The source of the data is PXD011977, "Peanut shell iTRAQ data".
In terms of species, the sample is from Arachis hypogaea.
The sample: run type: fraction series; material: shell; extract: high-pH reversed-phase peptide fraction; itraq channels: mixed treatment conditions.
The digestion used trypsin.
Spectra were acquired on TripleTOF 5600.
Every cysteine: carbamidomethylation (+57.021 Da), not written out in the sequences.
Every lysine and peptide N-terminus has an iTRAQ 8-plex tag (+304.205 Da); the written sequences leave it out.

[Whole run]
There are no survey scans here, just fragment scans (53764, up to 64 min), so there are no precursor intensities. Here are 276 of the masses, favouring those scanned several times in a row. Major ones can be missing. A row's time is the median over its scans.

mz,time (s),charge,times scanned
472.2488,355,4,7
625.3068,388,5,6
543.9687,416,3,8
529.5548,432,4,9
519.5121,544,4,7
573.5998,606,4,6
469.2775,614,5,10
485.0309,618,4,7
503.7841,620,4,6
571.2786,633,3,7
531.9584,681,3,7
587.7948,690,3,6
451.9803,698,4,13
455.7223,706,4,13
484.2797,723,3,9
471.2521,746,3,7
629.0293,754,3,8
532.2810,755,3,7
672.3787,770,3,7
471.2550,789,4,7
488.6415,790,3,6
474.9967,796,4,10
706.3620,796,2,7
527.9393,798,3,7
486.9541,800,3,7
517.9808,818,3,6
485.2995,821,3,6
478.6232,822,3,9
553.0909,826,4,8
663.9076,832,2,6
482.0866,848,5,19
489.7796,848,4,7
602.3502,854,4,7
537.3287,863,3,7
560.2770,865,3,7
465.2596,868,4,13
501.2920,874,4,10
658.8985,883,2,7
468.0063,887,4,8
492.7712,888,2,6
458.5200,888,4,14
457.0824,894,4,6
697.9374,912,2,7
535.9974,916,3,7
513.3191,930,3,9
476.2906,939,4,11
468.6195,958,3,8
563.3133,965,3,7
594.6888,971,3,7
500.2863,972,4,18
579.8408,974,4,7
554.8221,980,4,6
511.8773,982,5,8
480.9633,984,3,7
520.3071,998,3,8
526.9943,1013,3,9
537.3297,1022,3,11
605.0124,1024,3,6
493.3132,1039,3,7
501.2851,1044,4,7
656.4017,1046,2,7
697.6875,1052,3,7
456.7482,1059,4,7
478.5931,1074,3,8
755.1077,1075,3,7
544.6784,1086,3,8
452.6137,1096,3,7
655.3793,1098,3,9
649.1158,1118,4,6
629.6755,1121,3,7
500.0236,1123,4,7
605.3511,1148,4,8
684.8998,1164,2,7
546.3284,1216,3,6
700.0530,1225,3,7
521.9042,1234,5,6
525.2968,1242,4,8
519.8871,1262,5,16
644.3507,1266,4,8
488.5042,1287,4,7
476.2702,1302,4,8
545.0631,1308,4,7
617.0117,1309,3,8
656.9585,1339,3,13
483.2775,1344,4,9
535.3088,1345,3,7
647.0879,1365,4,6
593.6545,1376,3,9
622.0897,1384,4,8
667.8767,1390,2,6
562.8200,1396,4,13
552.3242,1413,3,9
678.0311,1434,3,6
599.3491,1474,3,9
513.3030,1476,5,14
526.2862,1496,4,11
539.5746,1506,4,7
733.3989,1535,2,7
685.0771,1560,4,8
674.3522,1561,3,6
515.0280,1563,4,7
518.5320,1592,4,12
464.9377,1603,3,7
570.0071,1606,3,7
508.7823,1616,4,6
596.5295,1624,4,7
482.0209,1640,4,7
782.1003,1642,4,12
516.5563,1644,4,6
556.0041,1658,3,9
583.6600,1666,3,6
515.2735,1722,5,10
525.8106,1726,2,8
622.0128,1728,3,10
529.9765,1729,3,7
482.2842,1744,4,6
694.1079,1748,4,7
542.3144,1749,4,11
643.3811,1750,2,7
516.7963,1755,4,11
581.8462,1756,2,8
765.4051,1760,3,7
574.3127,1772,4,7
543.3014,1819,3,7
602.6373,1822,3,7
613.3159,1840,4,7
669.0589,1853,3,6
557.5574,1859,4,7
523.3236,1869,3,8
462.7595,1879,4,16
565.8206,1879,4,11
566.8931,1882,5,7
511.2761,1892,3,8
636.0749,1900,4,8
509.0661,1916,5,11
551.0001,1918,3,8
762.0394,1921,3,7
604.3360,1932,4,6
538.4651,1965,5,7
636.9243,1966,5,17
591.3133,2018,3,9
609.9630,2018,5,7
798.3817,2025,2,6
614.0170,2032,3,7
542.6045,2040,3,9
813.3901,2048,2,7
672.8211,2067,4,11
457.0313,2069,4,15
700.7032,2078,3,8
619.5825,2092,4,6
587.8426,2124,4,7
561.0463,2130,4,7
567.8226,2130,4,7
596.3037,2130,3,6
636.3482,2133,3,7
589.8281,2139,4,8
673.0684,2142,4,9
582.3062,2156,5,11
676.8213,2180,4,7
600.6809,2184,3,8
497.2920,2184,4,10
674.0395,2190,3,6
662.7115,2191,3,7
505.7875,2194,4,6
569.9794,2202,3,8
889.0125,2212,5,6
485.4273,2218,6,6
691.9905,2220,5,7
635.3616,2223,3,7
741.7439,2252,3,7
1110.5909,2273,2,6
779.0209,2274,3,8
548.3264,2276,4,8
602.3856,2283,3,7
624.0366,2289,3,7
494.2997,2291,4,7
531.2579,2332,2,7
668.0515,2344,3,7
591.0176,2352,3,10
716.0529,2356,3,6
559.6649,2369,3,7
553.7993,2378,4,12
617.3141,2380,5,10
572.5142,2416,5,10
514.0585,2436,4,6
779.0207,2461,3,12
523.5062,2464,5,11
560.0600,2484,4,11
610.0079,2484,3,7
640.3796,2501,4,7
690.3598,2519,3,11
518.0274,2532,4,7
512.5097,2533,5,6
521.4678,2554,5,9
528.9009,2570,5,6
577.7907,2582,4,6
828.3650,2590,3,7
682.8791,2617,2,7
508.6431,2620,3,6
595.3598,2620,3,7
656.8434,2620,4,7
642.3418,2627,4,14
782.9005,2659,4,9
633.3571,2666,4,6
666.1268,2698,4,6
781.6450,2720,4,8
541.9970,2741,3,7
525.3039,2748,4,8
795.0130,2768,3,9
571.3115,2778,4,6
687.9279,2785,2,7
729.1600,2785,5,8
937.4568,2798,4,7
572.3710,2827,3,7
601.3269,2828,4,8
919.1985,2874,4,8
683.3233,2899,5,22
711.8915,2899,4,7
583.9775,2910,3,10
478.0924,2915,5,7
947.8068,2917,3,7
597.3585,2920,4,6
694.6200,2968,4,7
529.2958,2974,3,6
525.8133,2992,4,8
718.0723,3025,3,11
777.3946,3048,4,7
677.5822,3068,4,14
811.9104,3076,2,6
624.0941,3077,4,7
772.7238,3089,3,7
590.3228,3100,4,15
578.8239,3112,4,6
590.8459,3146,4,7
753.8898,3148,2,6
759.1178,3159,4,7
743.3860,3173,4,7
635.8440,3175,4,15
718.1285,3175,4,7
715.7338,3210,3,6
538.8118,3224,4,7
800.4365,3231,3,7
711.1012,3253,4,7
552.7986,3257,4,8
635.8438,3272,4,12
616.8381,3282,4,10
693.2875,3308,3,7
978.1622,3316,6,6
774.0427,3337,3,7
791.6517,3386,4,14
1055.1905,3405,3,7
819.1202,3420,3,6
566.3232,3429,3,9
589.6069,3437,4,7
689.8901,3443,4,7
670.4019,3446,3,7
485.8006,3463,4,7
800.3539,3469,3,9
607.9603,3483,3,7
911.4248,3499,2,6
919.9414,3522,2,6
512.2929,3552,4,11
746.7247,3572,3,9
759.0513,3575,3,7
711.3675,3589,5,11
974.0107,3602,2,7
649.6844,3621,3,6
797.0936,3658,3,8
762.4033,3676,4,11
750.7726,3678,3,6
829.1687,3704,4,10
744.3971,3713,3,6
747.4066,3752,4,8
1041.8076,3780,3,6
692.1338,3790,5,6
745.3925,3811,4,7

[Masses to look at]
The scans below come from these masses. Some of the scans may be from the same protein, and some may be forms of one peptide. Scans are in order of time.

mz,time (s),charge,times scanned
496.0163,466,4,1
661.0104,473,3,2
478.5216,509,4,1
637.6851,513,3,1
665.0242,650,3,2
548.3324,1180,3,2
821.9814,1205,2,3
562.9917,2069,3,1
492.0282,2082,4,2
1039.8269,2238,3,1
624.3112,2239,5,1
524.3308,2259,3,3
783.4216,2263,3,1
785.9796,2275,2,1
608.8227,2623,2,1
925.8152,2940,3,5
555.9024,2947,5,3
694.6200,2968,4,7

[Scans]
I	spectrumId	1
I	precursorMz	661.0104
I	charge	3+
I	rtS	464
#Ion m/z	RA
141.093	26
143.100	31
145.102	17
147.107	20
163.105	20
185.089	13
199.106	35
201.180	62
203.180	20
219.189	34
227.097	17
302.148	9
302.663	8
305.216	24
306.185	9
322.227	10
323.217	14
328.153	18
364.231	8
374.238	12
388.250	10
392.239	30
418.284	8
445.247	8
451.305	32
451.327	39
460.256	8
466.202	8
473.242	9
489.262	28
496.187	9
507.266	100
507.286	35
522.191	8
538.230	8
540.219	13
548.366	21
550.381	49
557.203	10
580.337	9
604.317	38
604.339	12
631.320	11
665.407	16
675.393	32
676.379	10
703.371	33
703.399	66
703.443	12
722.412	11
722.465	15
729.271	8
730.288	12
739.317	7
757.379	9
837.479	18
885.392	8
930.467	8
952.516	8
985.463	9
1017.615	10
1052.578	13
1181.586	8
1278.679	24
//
Peptide call: SDPVPETNDGDVK - 99%
Peak annotations: 507.266 is b2+ | 550.381 is y2+ | 604.317 is b3+ | 392.239 is b1+ | 489.262 is b2-H2O+ | 665.407 is y3+ | 1181.586 is y8+

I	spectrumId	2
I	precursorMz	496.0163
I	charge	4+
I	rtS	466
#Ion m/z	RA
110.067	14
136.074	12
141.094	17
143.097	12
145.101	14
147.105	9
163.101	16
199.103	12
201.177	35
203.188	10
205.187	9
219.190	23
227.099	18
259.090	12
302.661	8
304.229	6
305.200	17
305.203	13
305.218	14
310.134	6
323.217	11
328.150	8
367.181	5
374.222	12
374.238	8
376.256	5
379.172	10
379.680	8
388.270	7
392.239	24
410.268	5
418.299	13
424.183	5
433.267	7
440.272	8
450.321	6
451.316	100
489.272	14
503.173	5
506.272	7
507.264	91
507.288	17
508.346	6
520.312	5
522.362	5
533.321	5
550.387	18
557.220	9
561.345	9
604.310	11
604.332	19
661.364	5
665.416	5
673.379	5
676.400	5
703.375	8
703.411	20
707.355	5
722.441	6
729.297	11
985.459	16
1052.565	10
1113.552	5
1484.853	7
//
The same neutral mass as scan 1, in a different charge state and at about the same time. The peaks in common include that scan's b1+, b2+, b3+, y2+ and y3+.
Peptide call: SDPVPETNDGDVK - 99%
Peak annotations: 451.316 is y1+ | 507.264 is b2+ | 392.239 is b1+ | 604.332 is b3+ | 550.387 is y2+ | 1052.565 is y7+ | 557.220 is int. PETND | 328.150 is int. PET | 722.441 is y4+ | 665.416 is y3+

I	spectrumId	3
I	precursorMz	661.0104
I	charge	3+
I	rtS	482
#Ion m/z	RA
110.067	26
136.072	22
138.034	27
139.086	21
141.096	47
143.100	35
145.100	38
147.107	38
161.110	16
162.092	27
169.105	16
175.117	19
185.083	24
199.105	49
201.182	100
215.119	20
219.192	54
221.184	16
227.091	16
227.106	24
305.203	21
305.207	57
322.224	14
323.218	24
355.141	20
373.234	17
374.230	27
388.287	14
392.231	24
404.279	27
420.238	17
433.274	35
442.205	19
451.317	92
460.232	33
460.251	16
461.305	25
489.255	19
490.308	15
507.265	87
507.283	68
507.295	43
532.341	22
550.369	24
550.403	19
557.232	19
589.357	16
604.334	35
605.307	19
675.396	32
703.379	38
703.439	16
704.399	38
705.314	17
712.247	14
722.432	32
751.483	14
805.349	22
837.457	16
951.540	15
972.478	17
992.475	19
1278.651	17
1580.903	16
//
Same neutral mass as scan 2, at another charge and at about the same time. The peaks in common include that scan's b2+, b3+, y1+ and y4+.
Peptide call: SDPVPETNDGDVK - 99%
Peak annotations: 451.317 is y1+ | 507.265 is b2+ | 703.379 is b4+ | 604.334 is b3+ | 675.396 is a4+ | 722.432 is y4+ | 489.255 is b2-H2O+ | 1278.651 is y9+ | 837.457 is y5+

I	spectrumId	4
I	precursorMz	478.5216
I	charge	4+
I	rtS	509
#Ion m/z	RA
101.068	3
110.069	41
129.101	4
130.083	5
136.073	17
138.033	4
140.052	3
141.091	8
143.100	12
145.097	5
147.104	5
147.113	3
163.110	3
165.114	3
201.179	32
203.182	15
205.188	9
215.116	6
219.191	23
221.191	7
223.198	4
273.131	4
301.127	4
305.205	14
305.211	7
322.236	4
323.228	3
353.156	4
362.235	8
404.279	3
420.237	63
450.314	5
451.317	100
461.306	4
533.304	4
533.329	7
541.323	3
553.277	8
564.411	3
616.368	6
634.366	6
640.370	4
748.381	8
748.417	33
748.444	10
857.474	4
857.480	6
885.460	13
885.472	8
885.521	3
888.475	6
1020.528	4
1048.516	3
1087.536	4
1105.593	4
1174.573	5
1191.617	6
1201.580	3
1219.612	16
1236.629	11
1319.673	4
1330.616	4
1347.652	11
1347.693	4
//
Peptide call: DITNHYGNQIK - 99%
Peak annotations: 451.317 is y1+ | 420.237 is b1+ | 110.069 is H immonium | 748.417 is b4+ | 136.073 is Y immonium | 1219.612 is b8+ | 1347.652 is b9+ | 553.277 is b7++ | 885.472 is b5+ | 533.329 is b2+ | 305.211 is intact tag | 616.368 is b3-H2O+ | 634.366 is b3+ | 353.156 is int. TNH | 301.127 is int. HY | 1330.616 is b9-NH3+ | 1087.536 is b7-H2O+ | 857.474 is a5+ | 564.411 is y2+ | 1048.516 is b6+ | 1201.580 is b8-H2O+

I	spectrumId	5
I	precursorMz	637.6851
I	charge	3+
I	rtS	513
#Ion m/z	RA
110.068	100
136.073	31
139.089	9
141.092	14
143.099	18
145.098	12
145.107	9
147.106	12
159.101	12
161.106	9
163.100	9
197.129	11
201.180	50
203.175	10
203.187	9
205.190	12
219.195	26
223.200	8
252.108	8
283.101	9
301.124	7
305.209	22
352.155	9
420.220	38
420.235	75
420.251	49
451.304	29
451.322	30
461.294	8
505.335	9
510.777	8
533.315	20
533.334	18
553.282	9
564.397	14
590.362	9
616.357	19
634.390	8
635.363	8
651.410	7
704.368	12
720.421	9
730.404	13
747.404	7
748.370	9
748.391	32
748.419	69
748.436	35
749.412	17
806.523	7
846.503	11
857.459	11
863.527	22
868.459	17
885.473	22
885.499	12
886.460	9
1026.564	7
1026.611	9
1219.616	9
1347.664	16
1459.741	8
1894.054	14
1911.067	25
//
Same neutral mass as scan 4, at another charge and at about the same time. Shared peaks include that scan's b1+, b4+, b5+, b7++, b8+, b9+, y1+ and y2+.
Peptide call: DITNHYGNQIK - 99%
Peak annotations: 420.235 is b1+ | 748.419 is b4+ | 136.073 is Y immonium | 451.322 is y1+ | 1911.067 is parent+ | 863.527 is y5+ | 885.473 is b5+ | 533.315 is b2+ | 616.357 is b3-H2O+ | 868.459 is b5-NH3+ | 1347.664 is b9+ | 564.397 is y2+ | 730.404 is b4-H2O+ | 846.503 is y5-NH3+ | 553.282 is b7++ | 505.335 is a2+ | 1219.616 is b8+ | 720.421 is a4+

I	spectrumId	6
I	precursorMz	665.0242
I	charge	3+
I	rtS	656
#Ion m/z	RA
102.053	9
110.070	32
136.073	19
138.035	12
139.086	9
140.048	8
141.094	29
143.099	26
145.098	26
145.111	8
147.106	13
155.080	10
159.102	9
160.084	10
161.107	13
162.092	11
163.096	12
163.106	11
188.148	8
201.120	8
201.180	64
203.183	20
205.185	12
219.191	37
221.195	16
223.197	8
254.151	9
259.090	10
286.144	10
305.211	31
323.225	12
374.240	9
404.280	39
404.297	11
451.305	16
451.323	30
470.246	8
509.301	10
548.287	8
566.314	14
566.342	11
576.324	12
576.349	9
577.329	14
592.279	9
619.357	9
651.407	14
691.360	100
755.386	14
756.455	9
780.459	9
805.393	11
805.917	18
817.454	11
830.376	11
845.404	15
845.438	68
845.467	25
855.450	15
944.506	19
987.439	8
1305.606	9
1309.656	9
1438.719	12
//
Peptide call: unidentified

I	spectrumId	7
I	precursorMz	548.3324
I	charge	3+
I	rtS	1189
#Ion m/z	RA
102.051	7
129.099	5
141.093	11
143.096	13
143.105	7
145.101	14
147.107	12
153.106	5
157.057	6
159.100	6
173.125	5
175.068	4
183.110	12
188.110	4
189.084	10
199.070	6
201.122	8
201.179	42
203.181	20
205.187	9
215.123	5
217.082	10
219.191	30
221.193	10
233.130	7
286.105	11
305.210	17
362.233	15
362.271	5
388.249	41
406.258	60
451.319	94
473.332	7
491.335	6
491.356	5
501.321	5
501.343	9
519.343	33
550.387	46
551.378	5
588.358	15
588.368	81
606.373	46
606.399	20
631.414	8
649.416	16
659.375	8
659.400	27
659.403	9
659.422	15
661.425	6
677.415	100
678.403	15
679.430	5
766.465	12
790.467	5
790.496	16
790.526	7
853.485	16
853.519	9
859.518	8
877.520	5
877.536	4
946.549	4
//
Peptide call: TISAISSEVK - 99%
Peak annotations: 677.415 is b4+ | 451.319 is y1+ | 588.368 is b3-H2O+ | 406.258 is b1+ | 606.373 is b3+ | 550.387 is y2+ | 519.343 is b2+ | 305.210 is intact tag | 649.416 is a4+ | 790.496 is b5+ | 853.485 is y5+ | 766.465 is y4+ | 217.082 is int. SE | 659.403 is b4-H2O+ | 501.343 is b2-H2O+ | 859.518 is b6-H2O+ | 201.122 is int. IS | 199.070 is int. SE-H2O | 661.425 is y3-H2O+ | 679.430 is y3+ | 491.356 is a2+ | 877.536 is b6+ | 946.549 is b7-H2O+

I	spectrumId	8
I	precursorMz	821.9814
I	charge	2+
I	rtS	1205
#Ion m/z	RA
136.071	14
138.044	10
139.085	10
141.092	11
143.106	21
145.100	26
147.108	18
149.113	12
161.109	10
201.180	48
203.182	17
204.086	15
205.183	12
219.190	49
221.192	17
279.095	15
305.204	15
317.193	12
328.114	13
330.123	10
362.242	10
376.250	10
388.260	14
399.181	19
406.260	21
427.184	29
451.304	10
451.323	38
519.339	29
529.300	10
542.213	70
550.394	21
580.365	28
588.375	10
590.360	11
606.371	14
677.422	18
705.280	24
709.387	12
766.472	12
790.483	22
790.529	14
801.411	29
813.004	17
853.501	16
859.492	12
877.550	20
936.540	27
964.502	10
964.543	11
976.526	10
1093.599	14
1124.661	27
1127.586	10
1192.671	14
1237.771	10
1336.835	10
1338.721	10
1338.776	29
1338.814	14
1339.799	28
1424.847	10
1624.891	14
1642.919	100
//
The same neutral mass as scan 7, at another charge and at about the same time. The peaks in common include scan 7's b2+, b3+, b4+, b5+, y1+, y2+, y4+ and y5+.
Peptide call: TISAISSEVK - 99%
Peak annotations: 451.323 is y1+ | 519.339 is b2+ | 1124.661 is y8+ | 790.483 is b5+ | 550.394 is y2+ | 406.260 is b1+ | 677.422 is b4+ | 813.004 is parent-H2O++ | 853.501 is y5+ | 1093.599 is b8+ | 606.371 is b3+ | 1192.671 is b9+ | 766.472 is y4+ | 964.543 is b7+ | 588.375 is b3-H2O+

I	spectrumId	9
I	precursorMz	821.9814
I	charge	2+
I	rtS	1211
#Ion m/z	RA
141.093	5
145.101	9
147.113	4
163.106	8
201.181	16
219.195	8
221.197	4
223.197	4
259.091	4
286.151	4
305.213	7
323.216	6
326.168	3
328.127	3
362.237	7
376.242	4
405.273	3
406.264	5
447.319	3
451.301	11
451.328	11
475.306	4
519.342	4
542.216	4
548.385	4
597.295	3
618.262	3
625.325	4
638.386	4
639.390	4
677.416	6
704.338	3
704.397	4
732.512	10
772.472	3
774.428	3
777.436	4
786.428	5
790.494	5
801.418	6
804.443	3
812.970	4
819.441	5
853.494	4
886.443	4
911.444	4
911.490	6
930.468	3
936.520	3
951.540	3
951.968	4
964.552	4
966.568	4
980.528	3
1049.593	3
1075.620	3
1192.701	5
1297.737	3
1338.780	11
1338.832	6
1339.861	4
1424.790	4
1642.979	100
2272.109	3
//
The same precursor as scan 8 and at about the same time. Recurring here: that scan's b1+, b2+, b4+, b5+, b7+ and y5+.
Peptide call: TISAISSEVK - 90%
Peak annotations: 1642.979 is parent+ | 305.213 is intact tag | 677.416 is b4+ | 406.264 is b1+ | 790.494 is b5+ | 964.552 is b7+ | 519.342 is b2+ | 853.494 is y5+ | 966.568 is y6+ | 772.472 is b5-H2O+

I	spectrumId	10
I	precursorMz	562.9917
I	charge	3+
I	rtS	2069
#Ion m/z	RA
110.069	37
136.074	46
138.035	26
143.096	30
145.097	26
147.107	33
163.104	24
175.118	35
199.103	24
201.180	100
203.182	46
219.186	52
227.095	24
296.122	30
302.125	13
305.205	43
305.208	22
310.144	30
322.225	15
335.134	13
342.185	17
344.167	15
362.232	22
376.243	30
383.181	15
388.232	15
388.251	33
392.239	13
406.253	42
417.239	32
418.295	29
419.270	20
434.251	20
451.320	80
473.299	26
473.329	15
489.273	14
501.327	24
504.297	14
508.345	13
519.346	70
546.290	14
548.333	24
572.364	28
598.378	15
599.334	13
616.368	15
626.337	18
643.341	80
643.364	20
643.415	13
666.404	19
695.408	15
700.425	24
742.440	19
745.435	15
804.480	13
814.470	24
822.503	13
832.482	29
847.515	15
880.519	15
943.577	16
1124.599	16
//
Peptide call: TLPESIVPELER - 99%
Peak annotations: 643.341 is y5+ | 519.346 is b2+ | 406.253 is b1+ | 175.118 is y1+ | 417.239 is y3+ | 832.482 is b5+ | 814.470 is b5-H2O+ | 501.327 is b2-H2O+ | 598.378 is b3-H2O+ | 745.435 is b4+ | 546.290 is y4+ | 804.480 is a5+

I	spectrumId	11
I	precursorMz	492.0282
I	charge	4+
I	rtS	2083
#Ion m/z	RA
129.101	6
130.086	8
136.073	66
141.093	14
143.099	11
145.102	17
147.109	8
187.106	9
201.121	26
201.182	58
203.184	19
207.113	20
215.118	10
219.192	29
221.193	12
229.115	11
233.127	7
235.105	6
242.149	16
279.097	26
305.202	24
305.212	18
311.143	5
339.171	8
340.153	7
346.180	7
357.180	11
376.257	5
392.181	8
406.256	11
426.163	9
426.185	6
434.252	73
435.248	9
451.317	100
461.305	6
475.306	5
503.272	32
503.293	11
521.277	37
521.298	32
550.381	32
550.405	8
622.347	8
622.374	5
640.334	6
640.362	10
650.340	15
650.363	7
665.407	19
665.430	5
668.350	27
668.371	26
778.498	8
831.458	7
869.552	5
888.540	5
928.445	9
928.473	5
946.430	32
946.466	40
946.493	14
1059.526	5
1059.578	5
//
Peptide call: ESFYDLQLDVK - 99%
Peak annotations: 451.317 is y1+ | 434.252 is b1+ | 136.073 is Y immonium | 521.277 is b2+ | 503.272 is b2-H2O+ | 550.381 is y2+ | 946.430 is b5+ | 668.350 is b3+ | 201.121 is int. DL-CO | 279.097 is int. YD | 207.113 is int. SF-CO | 665.407 is y3+ | 305.212 is intact tag | 242.149 is int. LQ | 650.340 is b3-H2O+ | 229.115 is int. DL | 406.256 is a1+ | 640.362 is a3+ | 426.163 is int. FYD | 928.445 is b5-H2O+ | 778.498 is y4+ | 392.181 is int. YDL | 235.105 is int. SF | 888.540 is y5-H2O+ | 1059.526 is b6+

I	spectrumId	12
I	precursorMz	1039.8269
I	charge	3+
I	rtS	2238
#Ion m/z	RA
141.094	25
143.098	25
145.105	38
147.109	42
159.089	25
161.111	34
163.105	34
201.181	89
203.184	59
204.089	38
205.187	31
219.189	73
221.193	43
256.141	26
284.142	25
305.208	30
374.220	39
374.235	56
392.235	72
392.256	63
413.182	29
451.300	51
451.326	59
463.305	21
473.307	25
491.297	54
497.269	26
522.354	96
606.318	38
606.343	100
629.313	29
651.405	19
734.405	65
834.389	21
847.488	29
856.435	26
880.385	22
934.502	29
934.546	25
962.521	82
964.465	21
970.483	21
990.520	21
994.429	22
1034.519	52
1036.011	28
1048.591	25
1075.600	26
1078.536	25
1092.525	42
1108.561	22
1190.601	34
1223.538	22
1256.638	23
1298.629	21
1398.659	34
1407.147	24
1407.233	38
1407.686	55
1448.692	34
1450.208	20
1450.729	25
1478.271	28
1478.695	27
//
Peptide call: SVDQIDLDTDRDNFMNPWEAK - 99%
Peak annotations: 606.343 is b3+ | 522.354 is y2+ | 962.521 is b6+ | 734.405 is b4+ | 451.326 is y1+ | 1092.525 is b16++ | 847.488 is b5+ | 413.182 is int. PWE | 856.435 is y11++ | 1075.600 is b7+ | 934.546 is y5+ | 159.089 is W immonium | 473.307 is b2-H2O+ | 1078.536 is y15++ | 1048.591 is y6+ | 1256.638 is y18++ | 964.465 is y13++ | 1298.629 is b19++ | 651.405 is y3+

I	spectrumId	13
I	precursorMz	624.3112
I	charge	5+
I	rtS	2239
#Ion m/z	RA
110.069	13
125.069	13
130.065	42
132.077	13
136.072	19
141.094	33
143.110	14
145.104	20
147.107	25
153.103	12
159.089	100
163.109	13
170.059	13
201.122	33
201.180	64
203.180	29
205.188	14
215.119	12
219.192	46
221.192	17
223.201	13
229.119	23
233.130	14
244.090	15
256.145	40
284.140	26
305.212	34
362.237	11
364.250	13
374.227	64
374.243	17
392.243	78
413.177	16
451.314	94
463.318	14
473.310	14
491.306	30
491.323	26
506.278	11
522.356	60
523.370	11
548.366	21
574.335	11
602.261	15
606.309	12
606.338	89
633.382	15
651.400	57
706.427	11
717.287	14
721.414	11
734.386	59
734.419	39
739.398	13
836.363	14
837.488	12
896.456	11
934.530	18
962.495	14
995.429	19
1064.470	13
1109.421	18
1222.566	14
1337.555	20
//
The same neutral mass as scan 12, in a different charge state and at about the same time. Shared peaks include scan 12's b3+, y1+, y2+, y3+ and y5+.
Peptide call: SVDQIDLDTDRDNFMNPWEAK - 99%
Peak annotations: 451.314 is y1+ | 606.338 is b3+ | 392.243 is b1+ | 522.356 is y2+ | 734.386 is b4+ | 651.400 is y3+ | 305.212 is intact tag | 491.306 is b2+ | 934.530 is y5+ | 633.382 is y3-H2O+ | 962.495 is b6+ | 463.318 is a2+ | 473.310 is b2-H2O+ | 364.250 is a1+ | 837.488 is y4+

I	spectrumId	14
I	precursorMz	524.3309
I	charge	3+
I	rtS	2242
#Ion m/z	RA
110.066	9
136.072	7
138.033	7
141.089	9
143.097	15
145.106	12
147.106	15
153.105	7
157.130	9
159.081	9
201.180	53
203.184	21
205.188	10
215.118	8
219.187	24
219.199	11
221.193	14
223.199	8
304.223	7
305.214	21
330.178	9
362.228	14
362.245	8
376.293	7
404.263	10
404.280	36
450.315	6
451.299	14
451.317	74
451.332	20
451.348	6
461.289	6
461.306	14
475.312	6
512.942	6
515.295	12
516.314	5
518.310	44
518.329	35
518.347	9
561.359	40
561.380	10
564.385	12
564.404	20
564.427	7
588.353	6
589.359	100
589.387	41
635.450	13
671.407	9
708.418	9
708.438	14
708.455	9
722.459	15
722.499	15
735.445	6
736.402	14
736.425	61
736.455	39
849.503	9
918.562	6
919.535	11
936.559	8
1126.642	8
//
Peptide call: VGGAFLSALK - 99%
Peak annotations: 589.359 is b4+ | 451.317 is y1+ | 736.425 is b5+ | 404.280 is b1+ | 518.329 is b3+ | 305.214 is intact tag | 564.404 is y2+ | 722.459 is y4+ | 461.306 is b2+ | 635.450 is y3+ | 849.503 is b6+ | 936.559 is b7+ | 376.293 is a1+

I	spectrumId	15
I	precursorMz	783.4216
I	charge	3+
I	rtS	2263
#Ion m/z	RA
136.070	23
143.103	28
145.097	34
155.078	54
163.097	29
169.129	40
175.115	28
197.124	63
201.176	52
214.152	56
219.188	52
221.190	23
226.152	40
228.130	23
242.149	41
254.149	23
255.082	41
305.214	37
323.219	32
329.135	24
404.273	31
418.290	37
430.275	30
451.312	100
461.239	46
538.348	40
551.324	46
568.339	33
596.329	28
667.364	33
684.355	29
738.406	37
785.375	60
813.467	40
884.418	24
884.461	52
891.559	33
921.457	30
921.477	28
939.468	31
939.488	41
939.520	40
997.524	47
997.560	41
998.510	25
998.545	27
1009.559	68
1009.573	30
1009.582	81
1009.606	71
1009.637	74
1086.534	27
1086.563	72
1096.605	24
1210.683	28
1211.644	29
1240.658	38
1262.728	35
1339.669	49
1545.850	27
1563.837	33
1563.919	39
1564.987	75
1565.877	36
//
Peptide call: SGFAANSFPGVPVFQSK - 99%
Peak annotations: 451.312 is y1+ | 1086.563 is b8+ | 1009.606 is y6+ | 1339.669 is b11+ | 939.488 is b7+ | 538.348 is y2+ | 813.467 is y4+ | 738.406 is b5+ | 1262.728 is y9+ | 568.339 is a3+ | 667.364 is b4+ | 596.329 is b3+ | 921.477 is b7-H2O+ | 254.149 is int. PGV

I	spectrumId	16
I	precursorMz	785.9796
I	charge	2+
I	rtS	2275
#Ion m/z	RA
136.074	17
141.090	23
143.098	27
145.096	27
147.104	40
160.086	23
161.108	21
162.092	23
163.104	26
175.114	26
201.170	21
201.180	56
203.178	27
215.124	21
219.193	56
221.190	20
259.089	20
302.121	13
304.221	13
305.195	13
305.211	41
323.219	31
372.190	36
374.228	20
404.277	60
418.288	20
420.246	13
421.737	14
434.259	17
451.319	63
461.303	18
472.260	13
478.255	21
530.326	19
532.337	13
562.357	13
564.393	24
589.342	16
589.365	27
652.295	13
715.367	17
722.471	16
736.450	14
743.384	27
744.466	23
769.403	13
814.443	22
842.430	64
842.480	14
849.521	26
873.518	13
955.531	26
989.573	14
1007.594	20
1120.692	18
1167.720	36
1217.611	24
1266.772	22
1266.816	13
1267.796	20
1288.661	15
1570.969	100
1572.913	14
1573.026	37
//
The same neutral mass as scan 14, at another charge. Shared peaks include scan 14's b1+, b2+, b4+, b6+, y1+, y2+ and y4+.
Peptide call: VGGAFLSALK - 98%
Peak annotations: 451.319 is y1+ | 404.277 is b1+ | 305.211 is intact tag | 1167.720 is y9+ | 589.365 is b4+ | 849.521 is b6+ | 564.393 is y2+ | 418.288 is y5++ | 1007.594 is b8+ | 461.303 is b2+ | 722.471 is y4+ | 989.573 is b8-H2O+

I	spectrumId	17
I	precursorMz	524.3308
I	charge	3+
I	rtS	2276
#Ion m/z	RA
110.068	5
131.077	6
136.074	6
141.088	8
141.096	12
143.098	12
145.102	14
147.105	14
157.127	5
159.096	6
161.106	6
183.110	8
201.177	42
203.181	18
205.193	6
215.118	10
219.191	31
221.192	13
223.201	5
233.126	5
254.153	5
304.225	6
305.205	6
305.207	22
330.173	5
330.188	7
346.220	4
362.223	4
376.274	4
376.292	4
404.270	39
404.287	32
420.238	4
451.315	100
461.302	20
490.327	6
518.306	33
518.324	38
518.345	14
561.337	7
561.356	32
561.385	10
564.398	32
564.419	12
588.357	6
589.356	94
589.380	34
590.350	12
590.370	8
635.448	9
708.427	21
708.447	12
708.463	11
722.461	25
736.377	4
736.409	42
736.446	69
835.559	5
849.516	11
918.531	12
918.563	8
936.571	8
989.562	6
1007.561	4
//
Same precursor as scan 14. Shared peaks include scan 14's b2+, b3+, b4+, b6+, y1+, y2+, y3+ and y4+.
Peptide call: VGGAFLSALK - 99%
Peak annotations: 451.315 is y1+ | 589.356 is b4+ | 518.324 is b3+ | 404.287 is b1+ | 564.398 is y2+ | 722.461 is y4+ | 461.302 is b2+ | 918.531 is b7-H2O+ | 849.516 is b6+ | 635.448 is y3+ | 490.327 is a3+ | 989.562 is b8-H2O+ | 835.559 is y5+ | 376.292 is a1+

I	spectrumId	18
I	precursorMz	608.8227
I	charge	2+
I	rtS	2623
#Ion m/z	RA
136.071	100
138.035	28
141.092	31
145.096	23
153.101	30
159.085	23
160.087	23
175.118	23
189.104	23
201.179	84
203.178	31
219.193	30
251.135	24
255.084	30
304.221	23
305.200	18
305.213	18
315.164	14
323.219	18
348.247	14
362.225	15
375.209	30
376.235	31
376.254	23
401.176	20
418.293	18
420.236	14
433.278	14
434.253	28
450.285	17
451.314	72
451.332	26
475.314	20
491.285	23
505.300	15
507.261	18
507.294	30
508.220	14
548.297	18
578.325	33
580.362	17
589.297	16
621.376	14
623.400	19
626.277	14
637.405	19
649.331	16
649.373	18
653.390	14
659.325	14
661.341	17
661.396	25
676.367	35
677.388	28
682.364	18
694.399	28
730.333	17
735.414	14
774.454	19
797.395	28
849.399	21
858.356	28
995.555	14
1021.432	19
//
Peptide call: none found

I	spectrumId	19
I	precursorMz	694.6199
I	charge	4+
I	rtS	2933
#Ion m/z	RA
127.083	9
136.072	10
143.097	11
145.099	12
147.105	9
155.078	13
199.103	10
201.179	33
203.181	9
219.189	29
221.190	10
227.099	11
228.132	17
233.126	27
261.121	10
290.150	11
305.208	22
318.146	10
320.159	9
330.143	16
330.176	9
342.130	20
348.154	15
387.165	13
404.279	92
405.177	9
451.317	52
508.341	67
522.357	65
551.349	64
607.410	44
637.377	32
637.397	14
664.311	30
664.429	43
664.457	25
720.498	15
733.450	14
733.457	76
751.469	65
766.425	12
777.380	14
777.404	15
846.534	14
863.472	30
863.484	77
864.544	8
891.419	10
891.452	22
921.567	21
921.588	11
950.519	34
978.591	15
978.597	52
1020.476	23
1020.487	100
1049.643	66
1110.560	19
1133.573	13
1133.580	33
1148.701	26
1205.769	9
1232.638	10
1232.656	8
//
Peptide call: VFLSLGGAVGPYSLCSPEDAK - 99%
Peak annotations: 404.279 is b1+ | 733.457 is b4-H2O+ | 1049.643 is b8+ | 522.357 is y2+ | 751.469 is b4+ | 551.349 is b2+ | 451.317 is y1+ | 664.429 is b3+ | 950.519 is y6+ | 637.377 is y3+ | 863.472 is y5+ | 1148.701 is b9+ | 921.567 is b6+ | 342.130 is int. PED | 1110.560 is y7+ | 228.132 is int. LGG | 330.143 is int. PYS-H2O | 978.591 is b7+ | 348.154 is int. PYS | 846.534 is b5-H2O+ | 777.380 is y11-NH3++ | 766.425 is y4+ | 318.146 is int. GPY | 405.177 is int. GPYS | 864.544 is b5+
Probable co-eluting peptide: EDDLNEIVQLVGK (3+, m/z 694.06): 508.341 is y2+ | 607.410 is y3+ | 664.311 is b3+ | 1020.476 is b6+ | 1232.638 is b8+

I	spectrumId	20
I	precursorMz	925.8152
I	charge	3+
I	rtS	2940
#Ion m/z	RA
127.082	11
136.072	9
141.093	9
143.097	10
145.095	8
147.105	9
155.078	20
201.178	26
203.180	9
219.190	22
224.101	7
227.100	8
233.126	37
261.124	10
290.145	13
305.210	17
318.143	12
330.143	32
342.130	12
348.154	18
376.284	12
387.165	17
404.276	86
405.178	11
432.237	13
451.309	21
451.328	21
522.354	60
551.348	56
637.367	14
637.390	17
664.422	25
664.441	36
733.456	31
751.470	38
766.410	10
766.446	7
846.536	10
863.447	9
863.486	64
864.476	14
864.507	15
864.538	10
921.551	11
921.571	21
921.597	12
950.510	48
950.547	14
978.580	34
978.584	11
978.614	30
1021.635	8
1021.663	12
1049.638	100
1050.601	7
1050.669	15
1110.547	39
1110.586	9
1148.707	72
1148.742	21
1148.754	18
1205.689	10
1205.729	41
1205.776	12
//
The same neutral mass as scan 19, in a different charge state and at about the same time. Shared peaks include that scan's b8+, b9+, y2+, y3+, y4+, y5+, y6+ and y7+.
Peptide call: VFLSLGGAVGPYSLCSPEDAK - 99%
Peak annotations: 1049.638 is b8+ | 404.276 is b1+ | 1148.707 is b9+ | 863.486 is y5+ | 522.354 is y2+ | 551.348 is b2+ | 950.510 is y6+ | 1205.729 is b10+ | 1110.547 is y7+ | 751.470 is b4+ | 664.441 is b3+ | 330.143 is int. PYS-H2O | 733.456 is b4-H2O+ | 921.571 is b6+ | 348.154 is int. PYS | 637.390 is y3+ | 432.237 is y5++ | 318.143 is int. GPY | 342.130 is int. PED | 376.284 is a1+ | 978.584 is b7+ | 405.178 is int. GPYS | 261.124 is int. PY | 846.536 is b5-H2O+ | 864.538 is b5+ | 766.410 is y4+ | 1021.635 is a8+

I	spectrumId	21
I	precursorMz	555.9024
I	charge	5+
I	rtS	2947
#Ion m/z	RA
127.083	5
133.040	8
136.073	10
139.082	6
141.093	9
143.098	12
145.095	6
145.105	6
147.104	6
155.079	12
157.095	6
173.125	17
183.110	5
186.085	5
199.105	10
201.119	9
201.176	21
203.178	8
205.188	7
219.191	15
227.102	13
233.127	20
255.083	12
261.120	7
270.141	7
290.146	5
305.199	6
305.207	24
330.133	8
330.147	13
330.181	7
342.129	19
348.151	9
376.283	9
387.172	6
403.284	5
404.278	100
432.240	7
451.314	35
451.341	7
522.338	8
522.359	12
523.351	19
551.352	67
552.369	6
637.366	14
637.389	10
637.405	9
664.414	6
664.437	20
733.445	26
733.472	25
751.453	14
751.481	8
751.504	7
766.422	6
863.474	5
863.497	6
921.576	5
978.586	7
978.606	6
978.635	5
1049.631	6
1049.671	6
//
The same neutral mass as scan 19, at another charge and at about the same time. Recurring here: that scan's b6+, b7+, b8+, y1+, y2+, y3+, y4+ and y5+.
Peptide call: VFLSLGGAVGPYSLCSPEDAK - 99%
Peak annotations: 404.278 is b1+ | 551.352 is b2+ | 451.314 is y1+ | 733.445 is b4-H2O+ | 664.437 is b3+ | 342.129 is int. PED | 523.351 is a2+ | 751.453 is b4+ | 227.102 is int. PE | 522.359 is y2+ | 199.105 is int. PE-CO | 136.073 is Y immonium | 637.389 is y3+ | 376.283 is a1+ | 978.586 is b7+ | 432.240 is y5++ | 157.095 is int. VG | 766.422 is y4+ | 1049.631 is b8+ | 863.474 is y5+ | 186.085 is int. GGA | 921.576 is b6+

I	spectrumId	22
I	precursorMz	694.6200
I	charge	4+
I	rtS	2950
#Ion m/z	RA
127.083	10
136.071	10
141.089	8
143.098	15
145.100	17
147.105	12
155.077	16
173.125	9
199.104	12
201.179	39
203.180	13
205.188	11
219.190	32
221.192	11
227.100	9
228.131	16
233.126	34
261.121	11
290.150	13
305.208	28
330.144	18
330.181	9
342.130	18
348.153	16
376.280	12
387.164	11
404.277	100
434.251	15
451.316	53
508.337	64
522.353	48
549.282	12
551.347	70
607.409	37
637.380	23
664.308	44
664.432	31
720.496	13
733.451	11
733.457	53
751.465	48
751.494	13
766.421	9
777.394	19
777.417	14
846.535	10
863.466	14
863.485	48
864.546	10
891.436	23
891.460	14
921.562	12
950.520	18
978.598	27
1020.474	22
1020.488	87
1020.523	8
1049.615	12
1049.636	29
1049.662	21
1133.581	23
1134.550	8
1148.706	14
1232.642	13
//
Same precursor as scan 19 and at about the same time. Shared peaks include that scan's b8+, b9+, y1+, y2+, y3+, y4+, y5+ and y6+.
Peptide call: VFLSLGGAVGPYSLCSPEDAK - 99%
Peak annotations: 404.277 is b1+ | 551.347 is b2+ | 451.316 is y1+ | 733.457 is b4-H2O+ | 751.465 is b4+ | 863.485 is y5+ | 522.353 is y2+ | 233.126 is int. PY-CO | 664.432 is b3+ | 1049.636 is b8+ | 978.598 is b7+ | 637.380 is y3+ | 330.144 is int. PYS-H2O | 342.130 is int. PED | 950.520 is y6+ | 348.153 is int. PYS | 1148.706 is b9+ | 376.280 is a1+ | 921.562 is b6+ | 261.121 is int. PY | 864.546 is b5+ | 846.535 is b5-H2O+ | 766.421 is y4+ | 227.100 is int. PE
Probable co-eluting peptide: EDDLNEIVQLVGK (3+, m/z 694.06): 508.337 is y2+ | 549.282 is b2+ | 607.409 is y3+ | 664.308 is b3+ | 777.394 is b4+ | 891.436 is b5+ | 1020.474 is b6+

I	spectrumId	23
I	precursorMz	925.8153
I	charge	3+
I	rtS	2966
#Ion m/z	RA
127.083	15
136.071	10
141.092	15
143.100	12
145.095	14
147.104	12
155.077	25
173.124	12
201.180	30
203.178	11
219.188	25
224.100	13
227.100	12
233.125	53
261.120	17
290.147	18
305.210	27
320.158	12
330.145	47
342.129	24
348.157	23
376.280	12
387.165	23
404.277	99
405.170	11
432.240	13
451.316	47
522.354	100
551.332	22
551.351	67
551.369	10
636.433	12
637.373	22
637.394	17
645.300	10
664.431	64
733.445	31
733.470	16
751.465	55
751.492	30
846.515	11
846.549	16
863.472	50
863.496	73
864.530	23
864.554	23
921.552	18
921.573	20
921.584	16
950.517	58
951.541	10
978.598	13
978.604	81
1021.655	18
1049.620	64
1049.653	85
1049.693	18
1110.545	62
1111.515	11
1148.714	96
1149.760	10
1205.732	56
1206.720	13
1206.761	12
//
The same precursor as scan 20 and at about the same time. Recurring here: scan 20's b8+, b9+, b10+, y2+, y5+, y5++, y6+ and y7+.
Peptide call: VFLSLGGAVGPYSLCSPEDAK - 99%
Peak annotations: 522.354 is y2+ | 404.277 is b1+ | 1148.714 is b9+ | 551.351 is b2+ | 664.431 is b3+ | 1049.620 is b8+ | 1110.545 is y7+ | 950.517 is y6+ | 1205.732 is b10+ | 751.465 is b4+ | 863.472 is y5+ | 330.145 is int. PYS-H2O | 451.316 is y1+ | 733.445 is b4-H2O+ | 305.210 is intact tag | 342.129 is int. PED | 864.554 is b5+ | 348.157 is int. PYS | 637.373 is y3+ | 921.573 is b6+ | 846.549 is b5-H2O+ | 978.598 is b7+ | 432.240 is y5++ | 376.280 is a1+ | 636.433 is a3+

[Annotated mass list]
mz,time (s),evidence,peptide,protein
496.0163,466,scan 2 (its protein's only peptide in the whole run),SDPVPETNDGDVK,Protein disulfide-isomerase (A0A445A9X7) (rests on one peptide)
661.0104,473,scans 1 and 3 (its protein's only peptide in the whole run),SDPVPETNDGDVK,Protein disulfide-isomerase (A0A445A9X7) (rests on one peptide)
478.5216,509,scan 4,DITNHYGNQIK,Acidic endochitinase (A0A6B9VCC1)
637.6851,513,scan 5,DITNHYGNQIK,Acidic endochitinase (A0A6B9VCC1)
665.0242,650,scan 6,not assigned,-
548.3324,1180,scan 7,TISAISSEVK,Acetyltransferase component of pyruvate dehydrogenase complex (A0A444XRV9)
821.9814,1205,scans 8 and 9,TISAISSEVK,Acetyltransferase component of pyruvate dehydrogenase complex (A0A444XRV9)
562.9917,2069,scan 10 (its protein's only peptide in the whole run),TLPESIVPELER,VDE lipocalin domain-containing protein (A0A445CP74) (rests on one peptide)
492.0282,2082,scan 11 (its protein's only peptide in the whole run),ESFYDLQLDVK,Glycerol-3-phosphate acyltransferase RAM2 (A0A444XR76) (rests on one peptide)
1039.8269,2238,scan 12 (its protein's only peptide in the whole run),SVDQIDLDTDRDNFMNPWEAK,ATP-dependent Clp protease proteolytic subunit (A0A445DDN5) (rests on one peptide)
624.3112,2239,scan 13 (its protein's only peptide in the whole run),SVDQIDLDTDRDNFMNPWEAK,ATP-dependent Clp protease proteolytic subunit (A0A445DDN5) (rests on one peptide)
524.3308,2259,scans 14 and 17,VGGAFLSALK,Acetyltransferase component of pyruvate dehydrogenase complex (A0A444XRV9)
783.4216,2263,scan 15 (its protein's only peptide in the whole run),SGFAANSFPGVPVFQSK,"Protein TIC 22-like, chloroplastic (A0A445AAP5) (rests on one peptide)"
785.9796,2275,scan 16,VGGAFLSALK,Acetyltransferase component of pyruvate dehydrogenase complex (A0A444XRV9)
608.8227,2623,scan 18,not assigned,-
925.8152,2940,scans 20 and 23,VFLSLGGAVGPYSLCSPEDAK,Acidic endochitinase (A0A6B9VCC1)
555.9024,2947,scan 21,VFLSLGGAVGPYSLCSPEDAK,Acidic endochitinase (A0A6B9VCC1)
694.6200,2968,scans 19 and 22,VFLSLGGAVGPYSLCSPEDAK,Acidic endochitinase (A0A6B9VCC1)

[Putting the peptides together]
- Scans 4, 5, 19, 20, 21, 22 and 23: 2 peptides of Acidic endochitinase (DS421_19g668200, A0A6B9VCC1). These scans cover residues 102-122 and 288-298 of its 339 residues.
- Scans 7, 8, 9, 14, 16 and 17: 2 peptides of Acetyltransferase component of pyruvate dehydrogenase complex (Ahy_B09g098673, A0A444XRV9). These scans cover residues 518-527 and 615-624 of its 635 residues.